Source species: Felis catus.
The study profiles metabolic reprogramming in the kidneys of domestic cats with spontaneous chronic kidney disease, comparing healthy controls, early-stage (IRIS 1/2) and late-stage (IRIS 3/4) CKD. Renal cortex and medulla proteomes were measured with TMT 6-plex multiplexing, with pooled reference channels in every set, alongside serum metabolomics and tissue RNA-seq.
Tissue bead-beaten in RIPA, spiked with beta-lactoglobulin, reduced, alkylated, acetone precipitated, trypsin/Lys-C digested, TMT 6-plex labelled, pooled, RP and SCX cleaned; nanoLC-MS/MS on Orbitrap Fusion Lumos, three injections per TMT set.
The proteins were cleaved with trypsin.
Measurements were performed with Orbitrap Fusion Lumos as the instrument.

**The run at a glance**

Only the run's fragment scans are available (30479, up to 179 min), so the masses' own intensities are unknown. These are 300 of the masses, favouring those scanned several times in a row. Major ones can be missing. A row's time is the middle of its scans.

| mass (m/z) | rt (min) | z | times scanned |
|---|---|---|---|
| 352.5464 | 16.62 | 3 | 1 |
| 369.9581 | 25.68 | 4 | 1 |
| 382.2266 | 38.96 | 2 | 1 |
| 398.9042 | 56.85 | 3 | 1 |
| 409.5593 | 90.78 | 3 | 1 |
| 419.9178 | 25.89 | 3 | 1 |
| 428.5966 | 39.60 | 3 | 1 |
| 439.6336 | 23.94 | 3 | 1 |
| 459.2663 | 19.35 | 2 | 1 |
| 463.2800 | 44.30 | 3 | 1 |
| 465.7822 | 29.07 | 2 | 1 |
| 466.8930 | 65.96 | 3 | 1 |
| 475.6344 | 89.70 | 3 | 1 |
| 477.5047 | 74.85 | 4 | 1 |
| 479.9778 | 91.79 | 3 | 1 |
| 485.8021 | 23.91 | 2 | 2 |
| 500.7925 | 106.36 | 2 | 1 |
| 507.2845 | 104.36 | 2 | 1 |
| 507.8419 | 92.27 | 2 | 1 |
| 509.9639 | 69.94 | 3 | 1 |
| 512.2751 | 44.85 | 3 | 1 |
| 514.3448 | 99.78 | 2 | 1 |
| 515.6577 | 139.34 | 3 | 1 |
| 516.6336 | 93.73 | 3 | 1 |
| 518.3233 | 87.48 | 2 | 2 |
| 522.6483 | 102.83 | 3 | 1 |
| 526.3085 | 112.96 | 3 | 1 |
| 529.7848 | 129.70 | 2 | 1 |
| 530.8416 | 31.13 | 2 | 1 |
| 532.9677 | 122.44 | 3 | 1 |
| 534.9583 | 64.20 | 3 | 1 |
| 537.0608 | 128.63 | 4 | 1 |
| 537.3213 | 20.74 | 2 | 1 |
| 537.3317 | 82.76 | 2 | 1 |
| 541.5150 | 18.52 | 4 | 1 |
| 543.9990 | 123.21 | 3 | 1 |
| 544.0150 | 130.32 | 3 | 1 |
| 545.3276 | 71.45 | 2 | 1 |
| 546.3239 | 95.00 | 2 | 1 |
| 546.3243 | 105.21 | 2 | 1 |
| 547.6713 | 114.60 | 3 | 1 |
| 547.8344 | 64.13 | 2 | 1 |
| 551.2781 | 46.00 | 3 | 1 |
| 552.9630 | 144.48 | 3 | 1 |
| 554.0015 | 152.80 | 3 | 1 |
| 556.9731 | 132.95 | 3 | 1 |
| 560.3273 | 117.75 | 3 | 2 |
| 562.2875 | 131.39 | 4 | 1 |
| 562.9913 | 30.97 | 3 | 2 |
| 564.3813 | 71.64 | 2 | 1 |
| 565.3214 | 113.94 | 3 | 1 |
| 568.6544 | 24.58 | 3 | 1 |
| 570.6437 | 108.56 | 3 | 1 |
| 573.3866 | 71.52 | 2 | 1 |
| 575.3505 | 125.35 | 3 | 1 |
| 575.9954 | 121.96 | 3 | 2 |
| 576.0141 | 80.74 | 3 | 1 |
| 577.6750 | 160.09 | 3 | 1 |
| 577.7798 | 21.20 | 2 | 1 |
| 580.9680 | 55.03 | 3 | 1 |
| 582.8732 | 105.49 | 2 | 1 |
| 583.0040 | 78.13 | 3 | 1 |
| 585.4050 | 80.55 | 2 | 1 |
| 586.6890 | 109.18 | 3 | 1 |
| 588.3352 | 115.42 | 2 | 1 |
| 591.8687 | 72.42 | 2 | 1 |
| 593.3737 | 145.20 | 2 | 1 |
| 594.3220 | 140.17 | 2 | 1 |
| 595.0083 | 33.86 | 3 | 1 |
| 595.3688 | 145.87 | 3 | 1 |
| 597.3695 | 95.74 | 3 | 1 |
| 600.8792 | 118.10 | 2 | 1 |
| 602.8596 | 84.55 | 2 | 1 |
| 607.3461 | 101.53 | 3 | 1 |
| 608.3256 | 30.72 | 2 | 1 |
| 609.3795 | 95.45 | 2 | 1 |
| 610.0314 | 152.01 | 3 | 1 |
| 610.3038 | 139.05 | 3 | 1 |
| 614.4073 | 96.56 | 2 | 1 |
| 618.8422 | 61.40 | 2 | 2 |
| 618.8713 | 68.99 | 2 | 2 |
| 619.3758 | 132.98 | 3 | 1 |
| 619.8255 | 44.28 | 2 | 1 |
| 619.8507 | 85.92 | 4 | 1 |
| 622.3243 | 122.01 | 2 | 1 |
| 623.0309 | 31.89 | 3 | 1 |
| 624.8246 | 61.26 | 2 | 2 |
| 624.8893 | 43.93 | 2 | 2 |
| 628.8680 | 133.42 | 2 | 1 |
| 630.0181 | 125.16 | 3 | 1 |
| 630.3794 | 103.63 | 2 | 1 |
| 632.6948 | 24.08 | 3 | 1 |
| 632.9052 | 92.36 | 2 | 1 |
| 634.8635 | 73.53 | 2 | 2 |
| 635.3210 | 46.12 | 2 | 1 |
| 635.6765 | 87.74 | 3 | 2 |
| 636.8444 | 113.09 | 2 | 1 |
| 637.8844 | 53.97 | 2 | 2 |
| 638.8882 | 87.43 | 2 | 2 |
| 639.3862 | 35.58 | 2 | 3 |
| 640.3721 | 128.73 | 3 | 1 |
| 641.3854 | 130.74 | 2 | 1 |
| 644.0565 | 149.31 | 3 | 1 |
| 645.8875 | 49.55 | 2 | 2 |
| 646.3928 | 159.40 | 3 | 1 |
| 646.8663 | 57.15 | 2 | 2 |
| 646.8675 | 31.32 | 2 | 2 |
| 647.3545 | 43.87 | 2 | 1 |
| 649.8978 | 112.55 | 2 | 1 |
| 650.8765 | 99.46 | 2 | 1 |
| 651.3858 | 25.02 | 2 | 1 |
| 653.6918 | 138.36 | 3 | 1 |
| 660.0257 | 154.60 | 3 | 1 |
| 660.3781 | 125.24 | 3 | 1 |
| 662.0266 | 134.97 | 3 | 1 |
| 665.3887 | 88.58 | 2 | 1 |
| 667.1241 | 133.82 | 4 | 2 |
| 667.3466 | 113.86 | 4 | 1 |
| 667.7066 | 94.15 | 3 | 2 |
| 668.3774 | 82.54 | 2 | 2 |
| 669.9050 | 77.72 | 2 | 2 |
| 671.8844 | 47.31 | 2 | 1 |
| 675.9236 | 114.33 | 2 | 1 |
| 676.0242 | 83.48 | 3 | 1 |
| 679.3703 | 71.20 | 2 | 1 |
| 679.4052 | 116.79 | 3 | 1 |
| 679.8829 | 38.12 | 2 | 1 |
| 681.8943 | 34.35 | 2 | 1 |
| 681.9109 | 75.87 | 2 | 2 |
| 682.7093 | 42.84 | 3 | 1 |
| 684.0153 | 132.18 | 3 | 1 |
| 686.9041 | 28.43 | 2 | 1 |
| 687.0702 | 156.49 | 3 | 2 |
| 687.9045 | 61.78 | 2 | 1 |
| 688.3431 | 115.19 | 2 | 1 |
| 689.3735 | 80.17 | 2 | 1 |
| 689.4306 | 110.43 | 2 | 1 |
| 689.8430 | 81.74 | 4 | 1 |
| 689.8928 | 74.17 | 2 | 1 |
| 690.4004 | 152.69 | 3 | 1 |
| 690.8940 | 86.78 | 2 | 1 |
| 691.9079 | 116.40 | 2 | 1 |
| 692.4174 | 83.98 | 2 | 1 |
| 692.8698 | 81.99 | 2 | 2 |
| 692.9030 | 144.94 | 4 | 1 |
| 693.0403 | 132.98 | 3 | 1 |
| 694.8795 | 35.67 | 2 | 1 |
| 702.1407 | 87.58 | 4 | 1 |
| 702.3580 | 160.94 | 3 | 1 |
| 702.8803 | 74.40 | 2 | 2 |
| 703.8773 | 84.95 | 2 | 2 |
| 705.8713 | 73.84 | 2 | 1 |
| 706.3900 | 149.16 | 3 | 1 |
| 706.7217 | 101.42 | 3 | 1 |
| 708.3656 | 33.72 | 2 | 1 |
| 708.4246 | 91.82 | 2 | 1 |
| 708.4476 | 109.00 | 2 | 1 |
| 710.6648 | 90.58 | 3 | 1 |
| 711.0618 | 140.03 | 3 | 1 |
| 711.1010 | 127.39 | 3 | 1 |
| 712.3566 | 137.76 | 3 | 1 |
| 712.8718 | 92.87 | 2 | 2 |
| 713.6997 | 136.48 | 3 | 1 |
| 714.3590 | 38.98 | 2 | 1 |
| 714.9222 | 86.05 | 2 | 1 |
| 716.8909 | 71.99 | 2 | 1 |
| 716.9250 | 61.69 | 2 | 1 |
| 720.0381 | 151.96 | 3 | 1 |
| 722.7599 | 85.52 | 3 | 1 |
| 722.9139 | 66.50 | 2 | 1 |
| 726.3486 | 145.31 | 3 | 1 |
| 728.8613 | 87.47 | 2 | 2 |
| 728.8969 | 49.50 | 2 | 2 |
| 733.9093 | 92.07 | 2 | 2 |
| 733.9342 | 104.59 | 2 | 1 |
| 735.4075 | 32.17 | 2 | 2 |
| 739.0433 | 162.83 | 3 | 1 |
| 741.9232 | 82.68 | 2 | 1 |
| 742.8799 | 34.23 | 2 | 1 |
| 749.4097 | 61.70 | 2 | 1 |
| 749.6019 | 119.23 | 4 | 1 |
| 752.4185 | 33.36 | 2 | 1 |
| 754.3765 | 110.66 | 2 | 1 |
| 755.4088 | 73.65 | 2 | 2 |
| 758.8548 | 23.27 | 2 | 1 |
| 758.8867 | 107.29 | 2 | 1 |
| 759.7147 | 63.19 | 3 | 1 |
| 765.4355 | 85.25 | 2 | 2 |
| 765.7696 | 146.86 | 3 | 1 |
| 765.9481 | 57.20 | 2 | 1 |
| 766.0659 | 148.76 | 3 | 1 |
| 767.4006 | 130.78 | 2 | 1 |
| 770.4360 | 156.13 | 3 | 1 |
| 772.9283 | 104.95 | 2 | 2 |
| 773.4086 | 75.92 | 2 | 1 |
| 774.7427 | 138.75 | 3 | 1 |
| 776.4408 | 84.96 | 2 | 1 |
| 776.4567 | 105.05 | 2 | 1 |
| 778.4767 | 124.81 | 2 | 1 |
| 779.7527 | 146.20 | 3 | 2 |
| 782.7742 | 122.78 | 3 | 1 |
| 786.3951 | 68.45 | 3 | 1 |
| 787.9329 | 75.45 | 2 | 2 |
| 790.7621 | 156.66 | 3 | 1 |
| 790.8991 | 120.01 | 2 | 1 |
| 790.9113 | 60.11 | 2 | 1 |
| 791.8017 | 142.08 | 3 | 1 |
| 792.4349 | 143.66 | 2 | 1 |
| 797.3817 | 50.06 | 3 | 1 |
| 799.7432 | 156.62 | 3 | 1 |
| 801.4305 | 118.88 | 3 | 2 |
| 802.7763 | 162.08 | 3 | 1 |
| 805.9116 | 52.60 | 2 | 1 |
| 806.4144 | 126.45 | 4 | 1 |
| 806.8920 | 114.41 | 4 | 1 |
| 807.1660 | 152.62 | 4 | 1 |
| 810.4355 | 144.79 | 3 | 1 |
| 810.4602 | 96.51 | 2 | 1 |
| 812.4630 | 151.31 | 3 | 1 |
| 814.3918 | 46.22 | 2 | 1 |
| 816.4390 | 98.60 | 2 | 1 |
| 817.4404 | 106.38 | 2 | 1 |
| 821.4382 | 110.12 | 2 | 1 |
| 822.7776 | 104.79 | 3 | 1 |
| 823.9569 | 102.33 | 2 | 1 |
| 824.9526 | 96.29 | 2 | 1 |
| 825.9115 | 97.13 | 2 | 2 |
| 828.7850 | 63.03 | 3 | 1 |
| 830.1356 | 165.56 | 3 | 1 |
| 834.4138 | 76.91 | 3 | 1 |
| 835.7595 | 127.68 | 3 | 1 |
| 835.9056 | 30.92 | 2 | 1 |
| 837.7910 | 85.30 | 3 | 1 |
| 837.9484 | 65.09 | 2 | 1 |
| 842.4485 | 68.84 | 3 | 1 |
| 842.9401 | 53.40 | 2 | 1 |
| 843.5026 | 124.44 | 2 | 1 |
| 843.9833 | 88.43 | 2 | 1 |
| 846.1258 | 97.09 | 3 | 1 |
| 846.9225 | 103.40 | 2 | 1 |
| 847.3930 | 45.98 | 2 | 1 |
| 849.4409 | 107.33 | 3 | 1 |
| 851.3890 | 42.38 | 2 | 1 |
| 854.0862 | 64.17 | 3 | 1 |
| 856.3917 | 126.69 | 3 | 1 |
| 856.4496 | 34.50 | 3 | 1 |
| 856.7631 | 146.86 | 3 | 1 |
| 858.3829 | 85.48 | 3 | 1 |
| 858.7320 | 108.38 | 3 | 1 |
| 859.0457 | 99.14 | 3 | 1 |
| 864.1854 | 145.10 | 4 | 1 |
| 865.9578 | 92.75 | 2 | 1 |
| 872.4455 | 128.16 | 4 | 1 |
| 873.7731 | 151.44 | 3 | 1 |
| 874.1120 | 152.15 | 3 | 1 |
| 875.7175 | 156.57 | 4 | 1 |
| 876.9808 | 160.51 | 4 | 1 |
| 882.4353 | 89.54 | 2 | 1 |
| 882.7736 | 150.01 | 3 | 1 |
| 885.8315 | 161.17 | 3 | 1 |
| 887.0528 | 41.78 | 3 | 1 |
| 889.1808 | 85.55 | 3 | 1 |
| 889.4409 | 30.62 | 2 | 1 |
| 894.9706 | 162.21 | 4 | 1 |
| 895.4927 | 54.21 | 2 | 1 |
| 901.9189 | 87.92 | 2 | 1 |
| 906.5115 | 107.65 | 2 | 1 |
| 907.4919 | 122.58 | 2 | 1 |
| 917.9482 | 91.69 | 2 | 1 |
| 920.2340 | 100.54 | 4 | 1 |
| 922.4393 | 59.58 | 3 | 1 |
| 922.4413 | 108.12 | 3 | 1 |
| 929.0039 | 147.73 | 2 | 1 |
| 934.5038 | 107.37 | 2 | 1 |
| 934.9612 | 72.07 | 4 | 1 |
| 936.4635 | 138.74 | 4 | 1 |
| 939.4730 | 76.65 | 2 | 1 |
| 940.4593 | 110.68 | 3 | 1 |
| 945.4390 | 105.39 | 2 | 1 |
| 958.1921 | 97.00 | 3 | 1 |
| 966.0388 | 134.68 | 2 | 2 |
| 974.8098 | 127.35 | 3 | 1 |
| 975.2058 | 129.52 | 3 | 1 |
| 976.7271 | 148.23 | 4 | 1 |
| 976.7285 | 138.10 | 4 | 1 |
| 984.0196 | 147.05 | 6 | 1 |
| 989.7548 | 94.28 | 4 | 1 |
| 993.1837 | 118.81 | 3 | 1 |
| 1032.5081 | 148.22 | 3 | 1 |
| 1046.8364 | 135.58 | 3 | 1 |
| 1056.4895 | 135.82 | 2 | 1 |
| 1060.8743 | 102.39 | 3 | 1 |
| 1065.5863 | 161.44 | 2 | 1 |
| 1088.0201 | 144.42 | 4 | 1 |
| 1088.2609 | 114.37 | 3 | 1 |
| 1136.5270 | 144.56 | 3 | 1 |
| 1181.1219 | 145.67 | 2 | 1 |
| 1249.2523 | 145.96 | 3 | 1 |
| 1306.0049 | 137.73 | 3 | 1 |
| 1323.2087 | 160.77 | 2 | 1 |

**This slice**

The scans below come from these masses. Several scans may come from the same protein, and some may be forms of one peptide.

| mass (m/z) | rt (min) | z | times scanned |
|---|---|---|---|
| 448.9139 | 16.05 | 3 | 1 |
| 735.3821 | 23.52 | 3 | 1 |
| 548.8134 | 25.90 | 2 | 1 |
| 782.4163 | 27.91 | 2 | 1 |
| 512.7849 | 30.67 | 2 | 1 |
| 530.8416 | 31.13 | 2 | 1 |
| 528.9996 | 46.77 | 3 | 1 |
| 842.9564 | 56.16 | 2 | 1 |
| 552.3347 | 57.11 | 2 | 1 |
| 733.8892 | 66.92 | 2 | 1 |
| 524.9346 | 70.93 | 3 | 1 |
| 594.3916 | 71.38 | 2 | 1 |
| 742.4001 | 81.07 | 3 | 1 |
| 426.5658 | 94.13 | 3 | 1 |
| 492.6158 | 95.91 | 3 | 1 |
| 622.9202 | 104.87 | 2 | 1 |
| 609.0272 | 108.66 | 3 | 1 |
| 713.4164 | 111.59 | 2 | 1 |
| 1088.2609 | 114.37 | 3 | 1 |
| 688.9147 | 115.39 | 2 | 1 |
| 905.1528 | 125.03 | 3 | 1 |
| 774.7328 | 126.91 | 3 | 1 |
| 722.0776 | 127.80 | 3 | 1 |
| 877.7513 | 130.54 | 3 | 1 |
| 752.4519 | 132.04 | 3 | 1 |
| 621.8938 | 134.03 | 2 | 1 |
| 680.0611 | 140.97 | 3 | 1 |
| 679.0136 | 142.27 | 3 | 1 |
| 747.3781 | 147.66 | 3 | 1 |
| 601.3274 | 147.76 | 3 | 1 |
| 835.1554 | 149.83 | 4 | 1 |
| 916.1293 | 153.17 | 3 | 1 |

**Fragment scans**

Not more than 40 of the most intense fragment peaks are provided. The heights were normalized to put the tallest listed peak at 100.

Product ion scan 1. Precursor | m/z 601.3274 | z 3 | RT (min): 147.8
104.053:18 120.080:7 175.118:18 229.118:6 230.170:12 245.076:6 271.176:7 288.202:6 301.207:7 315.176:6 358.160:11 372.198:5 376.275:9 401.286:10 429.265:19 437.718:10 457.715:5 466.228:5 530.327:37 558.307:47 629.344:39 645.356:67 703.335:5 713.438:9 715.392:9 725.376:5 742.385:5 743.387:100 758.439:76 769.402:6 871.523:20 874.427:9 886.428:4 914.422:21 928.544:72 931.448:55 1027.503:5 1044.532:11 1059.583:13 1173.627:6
Peak labels:
175.12 → y1+
288.20 → y2+
401.29 → y3+
530.33 → y4+
645.36 → y5+
758.44 → y6+
871.52 → y7+
928.54 → y8+
1059.58 → y9+
1173.63 → y10+
301.21 → b1+
429.27 → b2+
558.31 → b3+
629.34 → b4+
743.39 → b5+
874.43 → b6+
931.45 → b7+
1044.53 → b8+
271.18 → y2-NH3+
742.39 → y13-H2O++
725.38 → b5-H2O+
914.42 → b7-NH3+
1027.50 → b8-NH3+
715.39 → a5+
229.12 → int. LD
245.08 → int. DE
358.16 → int. LDE
104.05 → imm M
230.17 → tag ion
Peptide call: (+229.16)-AQEANMGLLDEILR (prob. 99%)

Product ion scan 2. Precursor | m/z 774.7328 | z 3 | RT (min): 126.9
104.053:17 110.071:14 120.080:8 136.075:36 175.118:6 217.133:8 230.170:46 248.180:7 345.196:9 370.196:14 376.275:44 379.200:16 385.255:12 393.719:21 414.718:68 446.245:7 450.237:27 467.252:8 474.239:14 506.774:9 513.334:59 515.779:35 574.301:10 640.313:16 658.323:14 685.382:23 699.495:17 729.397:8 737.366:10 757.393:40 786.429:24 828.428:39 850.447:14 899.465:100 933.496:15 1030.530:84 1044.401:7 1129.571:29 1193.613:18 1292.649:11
Peak labels:
376.28 → y1+
513.33 → y2+
685.38 → y4+
786.43 → y5+
393.72 → y5++
933.50 → y6+
467.25 → y6++
515.78 → y7++
1193.61 → y8+
345.20 → b1+
474.24 → b2+
658.32 → b4+
757.39 → b5+
828.43 → b6+
899.47 → b7+
1129.57 → b9+
1292.65 → b10+
506.77 → y7-H2O++
640.31 → b4-H2O+
446.25 → a2+
729.40 → a5+
104.05 → imm M
110.07 → imm H
120.08 → imm F
136.08 → imm Y
230.17 → tag ion
Peptide call: (+229.16)-DEPSVAAMVYPFTGDHK(+229.16) (prob. 99%)
Another precursor seems to contribute: (+229.16)-DTQYLPLLK(+229.16) (2+, m/z 774.97): b3+ 574.30, y4+ 699.50, b4+ 737.37, b5+ 850.45

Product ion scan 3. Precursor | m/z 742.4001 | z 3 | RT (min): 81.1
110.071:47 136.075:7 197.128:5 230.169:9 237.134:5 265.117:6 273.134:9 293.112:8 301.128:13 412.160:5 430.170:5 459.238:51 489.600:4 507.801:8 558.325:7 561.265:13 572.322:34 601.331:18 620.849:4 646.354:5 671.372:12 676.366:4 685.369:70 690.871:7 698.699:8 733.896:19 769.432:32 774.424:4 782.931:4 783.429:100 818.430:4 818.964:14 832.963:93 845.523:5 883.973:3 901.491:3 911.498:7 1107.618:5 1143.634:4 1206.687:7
Peak labels:
561.27 → y4+
883.97 → y13++
459.24 → b3+
507.80 → b6++
1143.63 → b7+
572.32 → b7++
620.85 → b8++
685.37 → b9++
733.90 → b10++
783.43 → b11++
832.96 → b12++
901.49 → b13++
676.37 → b9-H2O++
774.42 → b11-H2O++
197.13 → int. PV
237.13 → int. VH
265.12 → int. YE-CO
273.13 → int. HY-CO
293.11 → int. YE
301.13 → int. HY
412.16 → int. HYE-H2O
430.17 → int. HYE
911.50 → int. PTK(+229.16)EPE
110.07 → imm H
136.08 → imm Y
230.17 → tag ion
Peptide call: (+229.16)-GGDPTK(+229.16)EPEPVVHYEI (prob. 99%)

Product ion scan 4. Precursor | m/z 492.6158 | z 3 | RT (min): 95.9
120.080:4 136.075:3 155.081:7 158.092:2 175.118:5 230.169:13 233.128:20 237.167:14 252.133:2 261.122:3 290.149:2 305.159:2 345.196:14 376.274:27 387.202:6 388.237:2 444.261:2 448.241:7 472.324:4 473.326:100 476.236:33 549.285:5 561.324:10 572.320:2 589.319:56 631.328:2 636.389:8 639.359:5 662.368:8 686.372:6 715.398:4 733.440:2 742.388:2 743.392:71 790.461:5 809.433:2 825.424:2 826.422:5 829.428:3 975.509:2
Peak labels:
376.27 → y1+
473.33 → y2+
237.17 → y2++
636.39 → y3+
733.44 → y4+
790.46 → y5+
444.26 → y6++
345.20 → b1+
476.24 → b2+
589.32 → b3+
686.37 → b4+
743.39 → b5+
448.24 → a2+
561.32 → a3+
715.40 → a5+
155.08 → int. PG
233.13 → int. PY-CO
252.13 → int. PGP
261.12 → int. PY
136.08 → imm Y
230.17 → tag ion
Peptide call: (+229.16)-DMLPGPYPK(+229.16) (prob. 99%)

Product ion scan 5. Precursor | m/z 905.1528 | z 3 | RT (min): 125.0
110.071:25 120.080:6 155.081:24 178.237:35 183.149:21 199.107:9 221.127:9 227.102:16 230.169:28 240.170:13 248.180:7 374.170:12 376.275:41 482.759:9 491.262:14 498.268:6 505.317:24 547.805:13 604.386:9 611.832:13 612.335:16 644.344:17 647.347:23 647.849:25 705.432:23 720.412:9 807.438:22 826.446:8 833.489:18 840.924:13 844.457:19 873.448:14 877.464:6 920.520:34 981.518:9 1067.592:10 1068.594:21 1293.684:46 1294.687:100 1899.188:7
Peak labels:
376.28 → y1+
505.32 → y2+
720.41 → y4+
807.44 → y5+
920.52 → y6+
644.34 → b4+
844.46 → b6+
981.52 → b7+
491.26 → b7++
547.81 → b8++
611.83 → b9++
1293.68 → b10+
647.35 → b10++
826.45 → b6-H2O+
110.07 → imm H
230.17 → tag ion
612.34 → b9++ iso1
647.85 → b10++ iso1
1294.69 → b10+ iso1
Peptide call: (+229.16)-EGLDISHLQAQEELLSSQEK(+229.16) isolated at M+1 (prob. 98%)

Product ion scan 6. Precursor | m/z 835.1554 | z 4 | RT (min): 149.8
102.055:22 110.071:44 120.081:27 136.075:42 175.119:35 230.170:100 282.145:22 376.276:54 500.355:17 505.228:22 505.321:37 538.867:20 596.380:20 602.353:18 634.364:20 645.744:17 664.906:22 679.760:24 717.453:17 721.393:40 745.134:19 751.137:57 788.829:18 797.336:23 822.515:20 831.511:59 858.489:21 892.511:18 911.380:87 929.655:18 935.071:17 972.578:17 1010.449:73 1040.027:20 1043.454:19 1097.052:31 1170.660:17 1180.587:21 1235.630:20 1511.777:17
Peak labels:
376.28 → y1+
505.32 → y2+
634.36 → y3+
721.39 → y4+
505.23 → b2+
797.34 → b4+
911.38 → b5+
1010.45 → b6+
102.06 → imm E
120.08 → imm F
136.08 → imm Y
230.17 → tag ion
Peptide call: (+229.16)-C(+57.02)DYENVPTTVFTPLEYGAC(+57.02)GLSEEK(+229.16) (prob. 90%)

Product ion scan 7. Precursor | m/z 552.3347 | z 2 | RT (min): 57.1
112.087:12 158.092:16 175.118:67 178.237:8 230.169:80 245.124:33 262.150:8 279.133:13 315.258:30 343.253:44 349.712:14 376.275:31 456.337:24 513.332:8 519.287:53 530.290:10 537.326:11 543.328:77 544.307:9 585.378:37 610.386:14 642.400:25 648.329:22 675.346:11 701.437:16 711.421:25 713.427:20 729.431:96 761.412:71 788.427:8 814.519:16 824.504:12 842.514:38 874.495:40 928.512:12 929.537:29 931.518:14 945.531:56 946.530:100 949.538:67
Peak labels:
175.12 → y1+
262.15 → y2+
519.29 → y5+
648.33 → y6+
761.41 → y7+
343.25 → b1+
456.34 → b2+
585.38 → b3+
642.40 → b4+
729.43 → b5+
842.51 → b6+
158.09 → y1-NH3+
245.12 → y2-NH3+
711.42 → b5-H2O+
824.50 → b6-H2O+
315.26 → a1+
701.44 → a5+
814.52 → a6+
543.33 → p-H2O++
112.09 → imm R-NH3
230.17 → tag ion
Peptide call: (+229.16)-LLEGSISR (prob. 99%)

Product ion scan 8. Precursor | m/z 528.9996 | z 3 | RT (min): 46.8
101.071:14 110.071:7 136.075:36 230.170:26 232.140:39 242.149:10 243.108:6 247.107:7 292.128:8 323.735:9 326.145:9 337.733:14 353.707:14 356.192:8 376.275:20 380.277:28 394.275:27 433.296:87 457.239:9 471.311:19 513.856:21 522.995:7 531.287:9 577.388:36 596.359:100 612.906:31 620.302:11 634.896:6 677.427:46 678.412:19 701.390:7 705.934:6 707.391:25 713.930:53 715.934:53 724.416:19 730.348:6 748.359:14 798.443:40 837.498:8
Peak labels:
232.14 → y2+
531.29 → y5+
701.39 → y7+
798.44 → y8+
634.90 → y10++
337.73 → b2++
394.28 → b3++
471.31 → b5++
577.39 → b7++
612.91 → b8++
677.43 → b9++
705.93 → b10++
523.00 → p-H2O+++
230.17 → tag ion
Peptide call: (+229.16)-SK(+229.16)LPGIVAEGR (prob. 99%)

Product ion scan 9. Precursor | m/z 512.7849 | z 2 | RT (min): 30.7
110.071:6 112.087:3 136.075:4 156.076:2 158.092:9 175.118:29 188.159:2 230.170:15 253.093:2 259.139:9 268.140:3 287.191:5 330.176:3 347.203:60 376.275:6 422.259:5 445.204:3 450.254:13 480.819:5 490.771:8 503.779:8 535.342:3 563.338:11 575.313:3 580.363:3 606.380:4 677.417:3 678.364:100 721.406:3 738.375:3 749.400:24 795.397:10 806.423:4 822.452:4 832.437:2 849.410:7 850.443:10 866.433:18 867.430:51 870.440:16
Peak labels:
175.12 → y1+
347.20 → y3+
575.31 → y5+
738.38 → y6+
287.19 → b1+
450.25 → b2+
563.34 → b3+
678.36 → b4+
749.40 → b5+
850.44 → b6+
158.09 → y1-NH3+
259.14 → y2-NH3+
330.18 → y3-NH3+
445.20 → y4-NH3+
832.44 → b6-H2O+
422.26 → a2+
535.34 → a3+
721.41 → a5+
822.45 → a6+
503.78 → p-H2O++
112.09 → imm R-NH3
136.08 → imm Y
230.17 → tag ion
Peptide call: (+229.16)-GYLDATR (prob. 99%)

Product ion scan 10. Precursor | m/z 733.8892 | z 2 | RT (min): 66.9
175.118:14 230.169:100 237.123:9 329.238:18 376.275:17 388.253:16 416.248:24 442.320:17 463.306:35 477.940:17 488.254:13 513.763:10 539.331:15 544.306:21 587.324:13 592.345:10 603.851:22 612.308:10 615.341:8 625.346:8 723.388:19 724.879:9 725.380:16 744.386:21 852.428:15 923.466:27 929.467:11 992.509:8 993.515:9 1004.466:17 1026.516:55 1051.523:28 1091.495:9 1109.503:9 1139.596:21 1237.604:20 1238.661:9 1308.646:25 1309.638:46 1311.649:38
Peak labels:
376.28 → y1+
463.31 → y2+
592.35 → y3+
723.39 → y4+
852.43 → y5+
923.47 → y6+
1051.52 → y7+
416.25 → b1+
544.31 → b2+
615.34 → b3+
744.39 → b4+
1004.47 → b6+
1091.50 → b7+
388.25 → a1+
724.88 → p-H2O++
725.38 → p-NH3++
230.17 → tag ion
Peptide call: (+229.16)-WQAEMESK(+229.16) (prob. 99%)

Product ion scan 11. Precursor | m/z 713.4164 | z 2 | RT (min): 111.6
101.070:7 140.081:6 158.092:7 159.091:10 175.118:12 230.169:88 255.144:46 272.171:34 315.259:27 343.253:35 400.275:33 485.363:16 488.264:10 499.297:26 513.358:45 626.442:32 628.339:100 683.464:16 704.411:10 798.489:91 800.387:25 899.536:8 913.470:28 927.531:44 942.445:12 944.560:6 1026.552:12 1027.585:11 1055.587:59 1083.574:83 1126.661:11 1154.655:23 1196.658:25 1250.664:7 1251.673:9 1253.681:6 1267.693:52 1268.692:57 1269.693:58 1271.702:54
Peak labels:
175.12 → y1+
272.17 → y2+
499.30 → y4+
628.34 → y5+
800.39 → y7+
913.47 → y8+
1026.55 → y9+
1083.57 → y10+
343.25 → b1+
400.28 → b2+
513.36 → b3+
626.44 → b4+
683.46 → b5+
798.49 → b6+
927.53 → b7+
1055.59 → b8+
1154.66 → b9+
158.09 → y1-NH3+
255.14 → y2-NH3+
315.26 → a1+
485.36 → a3+
899.54 → a7+
1126.66 → a9+
704.41 → p-H2O++
101.07 → imm Q
230.17 → tag ion
Peptide call: (+229.16)-LGLLGDEQVPR (prob. 99%)

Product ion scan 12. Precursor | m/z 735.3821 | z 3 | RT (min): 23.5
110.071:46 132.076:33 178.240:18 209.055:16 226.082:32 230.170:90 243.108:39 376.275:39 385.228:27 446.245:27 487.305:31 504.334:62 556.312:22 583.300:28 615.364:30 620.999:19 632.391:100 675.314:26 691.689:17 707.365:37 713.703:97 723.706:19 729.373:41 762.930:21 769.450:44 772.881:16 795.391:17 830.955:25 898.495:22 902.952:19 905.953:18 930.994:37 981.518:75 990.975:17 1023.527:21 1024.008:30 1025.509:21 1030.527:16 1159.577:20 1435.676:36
Peak labels: no ion series assigned
Peptide call: no reliable match

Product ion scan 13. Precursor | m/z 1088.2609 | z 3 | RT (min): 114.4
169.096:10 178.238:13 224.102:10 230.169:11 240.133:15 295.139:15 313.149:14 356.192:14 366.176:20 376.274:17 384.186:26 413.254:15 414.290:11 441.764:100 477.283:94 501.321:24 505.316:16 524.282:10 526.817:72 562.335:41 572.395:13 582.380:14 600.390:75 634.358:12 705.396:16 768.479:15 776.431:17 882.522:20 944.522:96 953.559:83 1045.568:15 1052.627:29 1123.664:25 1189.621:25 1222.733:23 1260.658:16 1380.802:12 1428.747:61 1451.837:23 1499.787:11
Peak labels:
376.27 → y1+
505.32 → y2+
634.36 → y3+
705.40 → y4+
776.43 → y5+
944.52 → y7+
1045.57 → y8+
1189.62 → y10+
1260.66 → y11+
1428.75 → y13+
1499.79 → y14+
414.29 → b2+
501.32 → b3+
600.39 → b4+
768.48 → b6+
882.52 → b8+
953.56 → b9+
1052.63 → b10+
1123.66 → b11+
1222.73 → b12+
1380.80 → b14+
1451.84 → b15+
582.38 → b4-H2O+
572.40 → a4+
169.10 → int. PA
240.13 → int. AAP
313.15 → int. APGS
384.19 → int. PGSAA
230.17 → tag ion
Peptide call: (+229.16)-LASVPAGGAVAVSAAPGSAAPAAGSTPAAAEEK(+229.16) (prob. 99%)

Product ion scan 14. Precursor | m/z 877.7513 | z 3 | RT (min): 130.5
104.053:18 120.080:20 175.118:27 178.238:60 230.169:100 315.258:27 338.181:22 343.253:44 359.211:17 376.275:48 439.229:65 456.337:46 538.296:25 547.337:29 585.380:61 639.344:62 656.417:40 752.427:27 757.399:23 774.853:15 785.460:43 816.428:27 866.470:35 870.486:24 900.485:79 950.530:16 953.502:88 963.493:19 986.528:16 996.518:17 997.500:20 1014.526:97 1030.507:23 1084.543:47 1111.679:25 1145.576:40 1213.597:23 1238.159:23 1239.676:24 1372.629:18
Peak labels:
175.12 → y1+
338.18 → y2+
439.23 → y3+
538.30 → y4+
639.34 → y5+
752.43 → y6+
866.47 → y7+
953.50 → y8+
1084.54 → y9+
1372.63 → y11+
343.25 → b1+
456.34 → b2+
585.38 → b3+
656.42 → b4+
785.46 → b5+
900.49 → b6+
1014.53 → b7+
1145.58 → b8+
996.52 → b7-H2O+
997.50 → b7-NH3+
315.26 → a1+
986.53 → a7+
104.05 → imm M
230.17 → tag ion
Peptide call: (+229.16)-LIEAEDNMNC(+57.02)QMSNITVTYR (prob. 99%)

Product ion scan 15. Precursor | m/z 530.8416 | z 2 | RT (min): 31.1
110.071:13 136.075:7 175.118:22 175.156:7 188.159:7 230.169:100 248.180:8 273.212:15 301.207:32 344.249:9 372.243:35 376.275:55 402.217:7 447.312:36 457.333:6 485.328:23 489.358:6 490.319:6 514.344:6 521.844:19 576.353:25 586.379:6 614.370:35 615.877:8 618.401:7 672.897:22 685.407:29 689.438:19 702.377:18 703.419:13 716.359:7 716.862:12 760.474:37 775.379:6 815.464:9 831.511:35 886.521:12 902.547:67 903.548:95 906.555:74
Peak labels: no ion series assigned
Peptide call: unidentified

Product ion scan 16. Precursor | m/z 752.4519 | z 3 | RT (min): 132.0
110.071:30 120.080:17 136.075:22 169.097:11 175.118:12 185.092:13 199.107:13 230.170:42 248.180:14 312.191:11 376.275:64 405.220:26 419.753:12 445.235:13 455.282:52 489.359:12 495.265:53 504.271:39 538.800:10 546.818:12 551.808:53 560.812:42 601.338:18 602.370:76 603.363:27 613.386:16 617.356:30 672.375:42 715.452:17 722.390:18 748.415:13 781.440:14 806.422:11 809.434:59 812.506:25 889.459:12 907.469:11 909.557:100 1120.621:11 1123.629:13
Peak labels:
376.28 → y1+
602.37 → y3+
715.45 → y4+
812.51 → y5+
909.56 → y6+
455.28 → y6++
601.34 → b3+
672.38 → b4+
809.43 → b5+
405.22 → b5++
504.27 → b7++
1120.62 → b8+
560.81 → b8++
617.36 → b9++
495.27 → b7-H2O++
551.81 → b8-H2O++
781.44 → a5+
199.11 → int. PT
312.19 → int. PTL
110.07 → imm H
230.17 → tag ion
Peptide call: (+229.16)-LEEAHPTLIIPPLPEK(+229.16) (prob. 99%)

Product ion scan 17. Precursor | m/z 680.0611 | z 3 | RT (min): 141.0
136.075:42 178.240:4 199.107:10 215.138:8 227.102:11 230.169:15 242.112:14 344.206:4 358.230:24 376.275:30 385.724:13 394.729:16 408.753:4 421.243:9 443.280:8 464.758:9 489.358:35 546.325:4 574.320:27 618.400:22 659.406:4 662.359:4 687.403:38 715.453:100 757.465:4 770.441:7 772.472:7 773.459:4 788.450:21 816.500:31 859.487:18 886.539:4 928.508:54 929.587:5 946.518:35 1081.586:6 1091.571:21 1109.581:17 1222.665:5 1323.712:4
Peak labels:
376.28 → y1+
489.36 → y2+
618.40 → y3+
715.45 → y4+
358.23 → y4++
816.50 → y5+
408.75 → y5++
929.59 → y6+
443.28 → b2+
574.32 → b3+
687.40 → b4+
788.45 → b5+
859.49 → b6+
946.52 → b7+
1109.58 → b8+
1222.67 → b9+
1323.71 → b10+
770.44 → b5-H2O+
928.51 → b7-H2O+
1091.57 → b8-H2O+
546.33 → a3+
659.41 → a4+
1081.59 → a8+
199.11 → int. TP
215.14 → int. IT
227.10 → int. PE
136.08 → imm Y
230.17 → tag ion
Peptide call: (+229.16)-VNMITASYITPELK(+229.16) (prob. 99%)

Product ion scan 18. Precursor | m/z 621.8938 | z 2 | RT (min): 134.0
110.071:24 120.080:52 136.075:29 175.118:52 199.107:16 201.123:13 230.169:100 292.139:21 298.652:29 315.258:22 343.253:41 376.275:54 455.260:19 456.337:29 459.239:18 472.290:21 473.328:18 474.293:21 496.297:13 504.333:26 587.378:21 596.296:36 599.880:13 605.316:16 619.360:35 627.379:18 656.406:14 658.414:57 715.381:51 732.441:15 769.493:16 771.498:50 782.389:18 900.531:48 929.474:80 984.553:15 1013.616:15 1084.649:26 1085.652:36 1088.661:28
Peak labels:
175.12 → y1+
472.29 → y4+
656.41 → y6+
769.49 → y7+
900.53 → y8+
343.25 → b1+
474.29 → b2+
587.38 → b3+
658.41 → b4+
771.50 → b5+
455.26 → y4-NH3+
315.26 → a1+
230.17 → tag ion
Peptide call: (+229.16)-IMLALPTVR (prob. 99%)

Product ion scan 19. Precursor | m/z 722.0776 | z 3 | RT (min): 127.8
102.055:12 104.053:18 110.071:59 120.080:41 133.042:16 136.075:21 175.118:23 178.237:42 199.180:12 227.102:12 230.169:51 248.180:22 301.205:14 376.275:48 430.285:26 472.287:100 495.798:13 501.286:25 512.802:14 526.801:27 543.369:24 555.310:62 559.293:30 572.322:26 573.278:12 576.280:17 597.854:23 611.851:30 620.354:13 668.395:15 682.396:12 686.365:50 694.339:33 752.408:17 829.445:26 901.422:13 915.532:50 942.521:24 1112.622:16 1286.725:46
Peak labels:
175.12 → y1+
472.29 → y4+
829.45 → y7+
942.52 → y8+
1112.62 → y10+
430.29 → b2+
543.37 → b3+
915.53 → b7+
526.80 → b8++
555.31 → b9++
611.85 → b10++
668.40 → b11++
102.06 → imm E
110.07 → imm H
230.17 → tag ion
Peptide call: (+229.16)-TVLIGSDHGLIEIDPVTR (prob. 99%)

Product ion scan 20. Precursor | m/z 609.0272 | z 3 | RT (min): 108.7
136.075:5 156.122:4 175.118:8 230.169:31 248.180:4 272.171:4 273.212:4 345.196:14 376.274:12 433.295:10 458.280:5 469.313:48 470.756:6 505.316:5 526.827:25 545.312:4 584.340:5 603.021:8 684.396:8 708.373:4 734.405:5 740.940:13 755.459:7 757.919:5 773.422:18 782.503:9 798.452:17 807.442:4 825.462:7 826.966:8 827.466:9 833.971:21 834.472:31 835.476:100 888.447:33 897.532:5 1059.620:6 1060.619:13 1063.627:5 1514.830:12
Peak labels:
376.27 → y1+
433.30 → y2+
469.31 → y4++
526.83 → y5++
584.34 → y6++
684.40 → y8++
740.94 → y9++
345.20 → b1+
458.28 → b2+
545.31 → b3+
773.42 → b5+
888.45 → b6+
603.02 → p-H2O+++
230.17 → tag ion
Peptide call: (+229.16)-DLSLDDFK(+229.16)GK(+229.16) (prob. 99%)

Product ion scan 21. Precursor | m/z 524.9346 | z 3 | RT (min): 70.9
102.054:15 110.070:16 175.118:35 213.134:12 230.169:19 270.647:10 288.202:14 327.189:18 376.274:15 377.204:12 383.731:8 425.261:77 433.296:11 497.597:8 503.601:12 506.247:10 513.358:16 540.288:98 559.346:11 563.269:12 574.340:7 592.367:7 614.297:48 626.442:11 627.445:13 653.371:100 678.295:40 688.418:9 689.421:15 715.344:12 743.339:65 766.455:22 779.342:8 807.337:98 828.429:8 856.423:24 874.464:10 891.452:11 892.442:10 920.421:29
Peak labels:
175.12 → y1+
288.20 → y2+
425.26 → y3+
213.13 → y3++
540.29 → y4+
270.65 → y4++
653.37 → y5+
327.19 → y5++
766.46 → y6+
383.73 → y6++
377.20 → b1+
506.25 → b2+
563.27 → b3+
678.30 → b4+
807.34 → b5+
920.42 → b6+
614.30 → b4-CH4SO+
743.34 → b5-CH4SO+
856.42 → b6-CH4SO+
779.34 → a5+
503.60 → p-CH4SO+++
102.05 → imm E
110.07 → imm H
230.17 → tag ion
Peptide call: (+229.16)-M(+15.99)EGDELLDHLR (prob. 99%)

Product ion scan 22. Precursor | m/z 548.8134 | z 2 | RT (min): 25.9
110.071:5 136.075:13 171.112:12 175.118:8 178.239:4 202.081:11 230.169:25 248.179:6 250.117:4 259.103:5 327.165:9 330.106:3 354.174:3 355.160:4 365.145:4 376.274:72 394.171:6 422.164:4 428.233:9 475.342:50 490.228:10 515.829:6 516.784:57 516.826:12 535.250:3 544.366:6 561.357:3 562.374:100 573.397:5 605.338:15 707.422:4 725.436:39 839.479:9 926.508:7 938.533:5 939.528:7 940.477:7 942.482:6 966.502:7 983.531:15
Peak labels:
376.27 → y1+
475.34 → y2+
562.37 → y3+
725.44 → y4+
839.48 → y5+
926.51 → y6+
983.53 → y7+
171.11 → b2+
535.25 → b5+
544.37 → y3-H2O+
707.42 → y4-H2O+
966.50 → y7-NH3+
354.17 → b4-H2O+
355.16 → b4-NH3+
202.08 → int. SN
259.10 → int. GSN
365.15 → int. SNY
422.16 → int. GSNY
136.08 → imm Y
230.17 → tag ion
Peptide call: IGSNYSVK(+229.16) (prob. 99%)

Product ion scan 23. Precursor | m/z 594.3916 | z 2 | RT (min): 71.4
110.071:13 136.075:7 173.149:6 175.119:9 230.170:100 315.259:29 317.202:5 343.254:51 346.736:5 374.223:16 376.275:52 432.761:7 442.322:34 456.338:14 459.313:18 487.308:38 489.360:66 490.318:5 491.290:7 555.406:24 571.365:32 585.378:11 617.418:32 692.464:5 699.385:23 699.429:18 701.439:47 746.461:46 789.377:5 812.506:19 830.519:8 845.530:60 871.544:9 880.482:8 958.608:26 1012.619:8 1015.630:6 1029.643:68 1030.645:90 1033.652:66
Peak labels:
376.28 → y1+
489.36 → y2+
617.42 → y4+
845.53 → y6+
343.25 → b1+
456.34 → b2+
571.37 → b3+
699.43 → b5+
812.51 → b6+
315.26 → a1+
230.17 → tag ion
Peptide call: (+229.16)-LLDGALK(+229.16) (prob. 50%) or (+229.16)-LIDGALK(+229.16) (prob. 5%)
Leucine and isoleucine cannot be told apart here.

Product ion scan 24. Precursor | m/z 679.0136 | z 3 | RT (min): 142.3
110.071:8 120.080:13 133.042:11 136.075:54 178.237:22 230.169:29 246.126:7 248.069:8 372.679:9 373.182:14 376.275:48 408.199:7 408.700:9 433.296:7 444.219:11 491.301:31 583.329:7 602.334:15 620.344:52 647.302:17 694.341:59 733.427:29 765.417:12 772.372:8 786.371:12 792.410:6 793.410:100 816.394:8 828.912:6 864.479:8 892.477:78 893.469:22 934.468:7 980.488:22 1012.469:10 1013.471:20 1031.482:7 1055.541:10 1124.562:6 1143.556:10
Peak labels:
376.28 → y1+
491.30 → y2+
620.34 → y3+
733.43 → y4+
980.49 → y6+
1143.56 → y7+
694.34 → b4+
793.41 → b5+
892.48 → b6+
1055.54 → b7+
602.33 → y3-H2O+
828.91 → y12-H2O++
1124.56 → b8-H2O+
765.42 → a5+
864.48 → a6+
248.07 → int. SC(+57.02)
120.08 → imm F
133.04 → imm C(cam)
136.08 → imm Y
230.17 → tag ion
Peptide call: (+229.16)-MEFGVVYSC(+57.02)LEDK(+229.16) (prob. 99%)

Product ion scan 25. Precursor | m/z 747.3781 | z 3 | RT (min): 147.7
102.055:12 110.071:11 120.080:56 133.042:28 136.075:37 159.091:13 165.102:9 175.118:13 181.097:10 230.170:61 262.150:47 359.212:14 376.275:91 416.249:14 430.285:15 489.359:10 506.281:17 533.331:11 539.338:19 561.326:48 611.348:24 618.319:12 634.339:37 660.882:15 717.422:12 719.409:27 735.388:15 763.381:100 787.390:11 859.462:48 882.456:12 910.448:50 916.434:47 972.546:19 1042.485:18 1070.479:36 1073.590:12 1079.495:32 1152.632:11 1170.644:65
Peak labels:
175.12 → y1+
262.15 → y2+
618.32 → y5+
859.46 → y7+
972.55 → y8+
1073.59 → y9+
1170.64 → y10+
359.21 → b1+
506.28 → b2+
634.34 → b3+
763.38 → b4+
910.45 → b5+
1070.48 → b6+
1152.63 → y10-H2O+
735.39 → a4+
882.46 → a5+
1042.49 → a6+
102.06 → imm E
120.08 → imm F
133.04 → imm C(cam)
230.17 → tag ion
Peptide call: (+229.16)-EFQEFC(+57.02)PTILQQLDSR (prob. 99%)

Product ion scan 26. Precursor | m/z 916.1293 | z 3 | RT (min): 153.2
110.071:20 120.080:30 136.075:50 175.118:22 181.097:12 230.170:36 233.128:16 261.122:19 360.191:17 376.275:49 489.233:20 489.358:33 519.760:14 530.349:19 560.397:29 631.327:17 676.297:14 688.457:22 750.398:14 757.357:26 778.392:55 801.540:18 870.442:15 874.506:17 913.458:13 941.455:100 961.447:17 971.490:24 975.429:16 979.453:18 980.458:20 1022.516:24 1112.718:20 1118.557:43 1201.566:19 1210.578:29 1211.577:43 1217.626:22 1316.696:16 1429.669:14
Peak labels: no ion series assigned
Peptide call: unknown

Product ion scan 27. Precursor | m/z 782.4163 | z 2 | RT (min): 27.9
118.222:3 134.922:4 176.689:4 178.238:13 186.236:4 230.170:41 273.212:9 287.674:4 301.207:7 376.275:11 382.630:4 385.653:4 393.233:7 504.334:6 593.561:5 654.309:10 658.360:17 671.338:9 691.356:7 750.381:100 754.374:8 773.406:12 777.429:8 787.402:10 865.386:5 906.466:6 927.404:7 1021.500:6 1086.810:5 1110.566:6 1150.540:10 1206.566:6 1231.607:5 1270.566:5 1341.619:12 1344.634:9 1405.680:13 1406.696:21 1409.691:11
Peak labels:
376.28 → y1+
504.33 → y2+
777.43 → y5+
906.47 → y6+
1021.50 → y7+
1150.54 → y8+
301.21 → b1+
658.36 → b4+
787.40 → b5+
273.21 → a1+
773.41 → p-H2O++
230.17 → tag ion
Peptide call: (+229.16)-AIEDEGSEQK(+229.16) (prob. 99%)

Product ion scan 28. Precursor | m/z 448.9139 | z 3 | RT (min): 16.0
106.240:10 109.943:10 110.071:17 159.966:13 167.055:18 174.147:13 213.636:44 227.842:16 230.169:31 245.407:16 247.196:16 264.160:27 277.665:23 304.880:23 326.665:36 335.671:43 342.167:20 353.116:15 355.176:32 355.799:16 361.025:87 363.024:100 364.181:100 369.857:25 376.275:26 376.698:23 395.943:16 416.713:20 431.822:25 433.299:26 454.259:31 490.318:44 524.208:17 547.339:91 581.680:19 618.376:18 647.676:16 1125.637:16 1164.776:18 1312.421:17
Peak labels:
376.28 → y1+
433.30 → y2+
490.32 → y3+
547.34 → y4+
618.38 → y5+
454.26 → b2+
335.67 → b4++
364.18 → b5++
326.67 → b4-H2O++
355.18 → b5-H2O++
110.07 → imm H
230.17 → tag ion
Peptide call: (+229.16)-SHTDGAGGGK(+229.16) (prob. 99%)

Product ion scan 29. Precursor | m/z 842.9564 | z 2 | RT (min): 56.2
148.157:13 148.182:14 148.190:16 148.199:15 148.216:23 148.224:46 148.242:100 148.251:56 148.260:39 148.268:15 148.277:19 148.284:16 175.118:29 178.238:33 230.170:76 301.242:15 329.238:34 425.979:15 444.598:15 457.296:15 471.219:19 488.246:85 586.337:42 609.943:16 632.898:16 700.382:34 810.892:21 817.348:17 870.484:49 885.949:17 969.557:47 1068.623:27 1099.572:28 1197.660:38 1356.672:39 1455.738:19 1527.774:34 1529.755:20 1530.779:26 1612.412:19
Peak labels:
175.12 → y1+
488.25 → y4+
1099.57 → y10+
1356.67 → y13+
329.24 → b1+
457.30 → b3+
586.34 → b4+
700.38 → b5+
870.48 → b7+
969.56 → b8+
1068.62 → b9+
1197.66 → b10+
471.22 → y4-NH3+
301.24 → a1+
230.17 → tag ion
Peptide call: (+229.16)-VGAENVAVVEPSER (prob. 99%)

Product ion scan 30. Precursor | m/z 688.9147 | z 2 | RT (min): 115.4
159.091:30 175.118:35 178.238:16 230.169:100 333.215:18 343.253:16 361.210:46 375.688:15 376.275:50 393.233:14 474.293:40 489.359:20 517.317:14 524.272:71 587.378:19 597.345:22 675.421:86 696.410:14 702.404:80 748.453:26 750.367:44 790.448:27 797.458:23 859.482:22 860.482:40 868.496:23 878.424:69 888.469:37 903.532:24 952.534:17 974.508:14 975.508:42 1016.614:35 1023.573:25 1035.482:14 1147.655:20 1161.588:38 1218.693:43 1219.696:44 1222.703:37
Peak labels:
376.28 → y1+
489.36 → y2+
675.42 → y4+
790.45 → y5+
903.53 → y6+
1016.61 → y7+
361.21 → b1+
474.29 → b2+
587.38 → b3+
702.40 → b4+
888.47 → b6+
333.22 → a1+
230.17 → tag ion
Peptide call: (+229.16)-MLLDGEIK(+229.16) (prob. 99%)
Another precursor seems to contribute: (+229.16)-YMPEQVAM(+15.99)ATVTALHR (3+, m/z 688.36): y1+ 175.12, b2+ 524.27, y5+ 597.35, y6+ 696.41, b4+ 750.37, y7+ 797.46, y8+ 868.50, b5+ 878.42

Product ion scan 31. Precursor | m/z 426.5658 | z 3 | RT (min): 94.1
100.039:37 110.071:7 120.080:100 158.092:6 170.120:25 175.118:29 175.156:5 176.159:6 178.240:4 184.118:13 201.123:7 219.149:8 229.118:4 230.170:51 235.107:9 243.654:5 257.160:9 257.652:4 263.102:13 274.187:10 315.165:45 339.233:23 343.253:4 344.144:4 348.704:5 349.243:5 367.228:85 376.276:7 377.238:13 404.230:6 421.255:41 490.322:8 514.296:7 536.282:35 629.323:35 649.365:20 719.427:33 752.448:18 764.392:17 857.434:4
Peak labels:
175.12 → y1+
274.19 → y2+
421.26 → y3+
536.28 → y4+
649.37 → y5+
764.39 → y6+
367.23 → b1+
184.12 → b1++
514.30 → b2+
257.65 → b2++
629.32 → b3+
315.17 → b3++
857.43 → b5+
158.09 → y1-NH3+
257.16 → y2-NH3+
404.23 → y3-NH3+
339.23 → a1+
201.12 → int. DL-CO
229.12 → int. DL
235.11 → int. FD-CO
263.10 → int. FD
344.14 → int. DLD
110.07 → imm H
120.08 → imm F
230.17 → tag ion
Peptide call: (+229.16)-HFDLDFVR (prob. 99%)

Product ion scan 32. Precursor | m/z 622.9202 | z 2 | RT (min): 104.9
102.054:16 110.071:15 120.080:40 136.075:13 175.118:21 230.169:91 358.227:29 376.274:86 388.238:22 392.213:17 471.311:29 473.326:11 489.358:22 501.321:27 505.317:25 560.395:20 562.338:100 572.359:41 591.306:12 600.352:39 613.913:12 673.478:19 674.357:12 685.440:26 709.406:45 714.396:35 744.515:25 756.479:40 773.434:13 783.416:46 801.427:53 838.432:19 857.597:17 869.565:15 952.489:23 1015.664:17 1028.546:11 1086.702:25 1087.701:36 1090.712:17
Peak labels:
376.27 → y1+
489.36 → y2+
560.40 → y3+
673.48 → y4+
744.52 → y5+
857.60 → y6+
388.24 → b2+
501.32 → b3+
572.36 → b4+
685.44 → b5+
756.48 → b6+
869.57 → b7+
473.33 → a3+
613.91 → p-H2O++
230.17 → tag ion
Peptide call: (+229.16)-SALALAIK(+229.16) (prob. 99%)

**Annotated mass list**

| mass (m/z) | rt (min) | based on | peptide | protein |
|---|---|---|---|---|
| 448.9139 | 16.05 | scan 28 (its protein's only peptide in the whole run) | (+229.16)-SHTDGAGGGK(+229.16) | Actin interacting protein 3-like C-terminal domain-containing protein (A0ABI7XN02) (rests on one peptide) |
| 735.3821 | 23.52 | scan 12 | no label | - |
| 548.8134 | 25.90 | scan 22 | IGSNYSVK(+229.16) | CBLIF |
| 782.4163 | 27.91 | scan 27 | (+229.16)-AIEDEGSEQK(+229.16) | SERPINC1 |
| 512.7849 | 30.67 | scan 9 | (+229.16)-GYLDATR | MMP23B |
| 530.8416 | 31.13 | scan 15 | no label | - |
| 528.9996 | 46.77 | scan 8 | (+229.16)-SK(+229.16)LPGIVAEGR | SERPINC1 |
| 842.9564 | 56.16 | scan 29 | (+229.16)-VGAENVAVVEPSER | CBLIF |
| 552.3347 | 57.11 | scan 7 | (+229.16)-LLEGSISR | PALM |
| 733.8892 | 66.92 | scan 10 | (+229.16)-WQAEMESK(+229.16) | PALM |
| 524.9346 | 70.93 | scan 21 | (+229.16)-M(+15.99)EGDELLDHLR | MMP23B |
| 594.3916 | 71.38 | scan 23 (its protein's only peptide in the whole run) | (+229.16)-LLDGALK(+229.16) (only a guess) | CLASP2, if the peptide is right (rests on one peptide) |
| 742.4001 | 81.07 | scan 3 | (+229.16)-GGDPTK(+229.16)EPEPVVHYEI | NMRK1 |
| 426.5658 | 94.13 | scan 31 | (+229.16)-HFDLDFVR | NAAA |
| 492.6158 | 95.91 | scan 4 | (+229.16)-DMLPGPYPK(+229.16) | NMRK1 |
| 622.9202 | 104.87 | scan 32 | (+229.16)-SALALAIK(+229.16) | PSMA4 |
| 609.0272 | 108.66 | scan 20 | (+229.16)-DLSLDDFK(+229.16)GK(+229.16) | PRDX3 |
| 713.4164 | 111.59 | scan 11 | (+229.16)-LGLLGDEQVPR | AASS |
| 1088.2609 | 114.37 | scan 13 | (+229.16)-LASVPAGGAVAVSAAPGSAAPAAGSTPAAAEEK(+229.16) | RPLP2 |
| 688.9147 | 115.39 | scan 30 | (+229.16)-MLLDGEIK(+229.16) | AASS |
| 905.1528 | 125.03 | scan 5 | (+229.16)-EGLDISHLQAQEELLSSQEK(+229.16) isolated at M+1 | SLC12A2 |
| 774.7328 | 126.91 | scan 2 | (+229.16)-DEPSVAAMVYPFTGDHK(+229.16) | ACLY |
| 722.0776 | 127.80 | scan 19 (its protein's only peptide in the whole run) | (+229.16)-TVLIGSDHGLIEIDPVTR | ELP1 (rests on one peptide) |
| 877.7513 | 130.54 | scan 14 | (+229.16)-LIEAEDNMNC(+57.02)QMSNITVTYR | SNRPD3 |
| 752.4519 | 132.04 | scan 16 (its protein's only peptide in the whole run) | (+229.16)-LEEAHPTLIIPPLPEK(+229.16) | SNX7 (rests on one peptide) |
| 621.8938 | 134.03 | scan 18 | (+229.16)-IMLALPTVR | PPP1R7 |
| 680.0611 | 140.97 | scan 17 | (+229.16)-VNMITASYITPELK(+229.16) | AASS |
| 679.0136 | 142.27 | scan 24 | (+229.16)-MEFGVVYSC(+57.02)LEDK(+229.16) | IMPA1 |
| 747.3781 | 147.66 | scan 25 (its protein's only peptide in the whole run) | (+229.16)-EFQEFC(+57.02)PTILQQLDSR | SLC39A14 (rests on one peptide) |
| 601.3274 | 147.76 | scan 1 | (+229.16)-AQEANMGLLDEILR | AASS |
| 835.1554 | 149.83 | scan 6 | (+229.16)-C(+57.02)DYENVPTTVFTPLEYGAC(+57.02)GLSEEK(+229.16) | TXNRD1 |
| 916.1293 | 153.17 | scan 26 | no label | - |

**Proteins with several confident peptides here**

- Scans 1, 11, 17 and 30: 4 peptides of Saccharopine dehydrogenase (NAD(+), L-glutamate-forming) (AASS, A0ABI7W0N0). These scans cover residues 188-201, 644-657, 873-883 and 957-964 of its 999 residues.
- Scans 3 and 4: 2 peptides of Complex I-ASHI (NMRK1, A0ABI7YWV1). These scans cover residues 80-88 and 216-231 of its 231 residues.
- Scans 7 and 10: 2 peptides of Paralemmin-1 (PALM, A0ABI8A3Z7). These scans cover residues 64-71 and 122-129 of its 438 residues.
- Scans 8 and 27: 2 peptides of Serpin family C member 1 (SERPINC1, A0ABI7WBH0). These scans cover residues 62-71 and 381-391 of its 449 residues.
- Scans 9 and 21: 2 peptides of PNPLA domain-containing protein (MMP23B, A0ABI7YDC0). These scans cover residues 381-387 and 434-444 of its 596 residues.
- Scans 22 and 29: 2 peptides of FAD/NAD(P)-binding domain-containing protein (CBLIF, A0ABI7X8H4). These scans cover residues 143-156 and 243-250 of its 527 residues.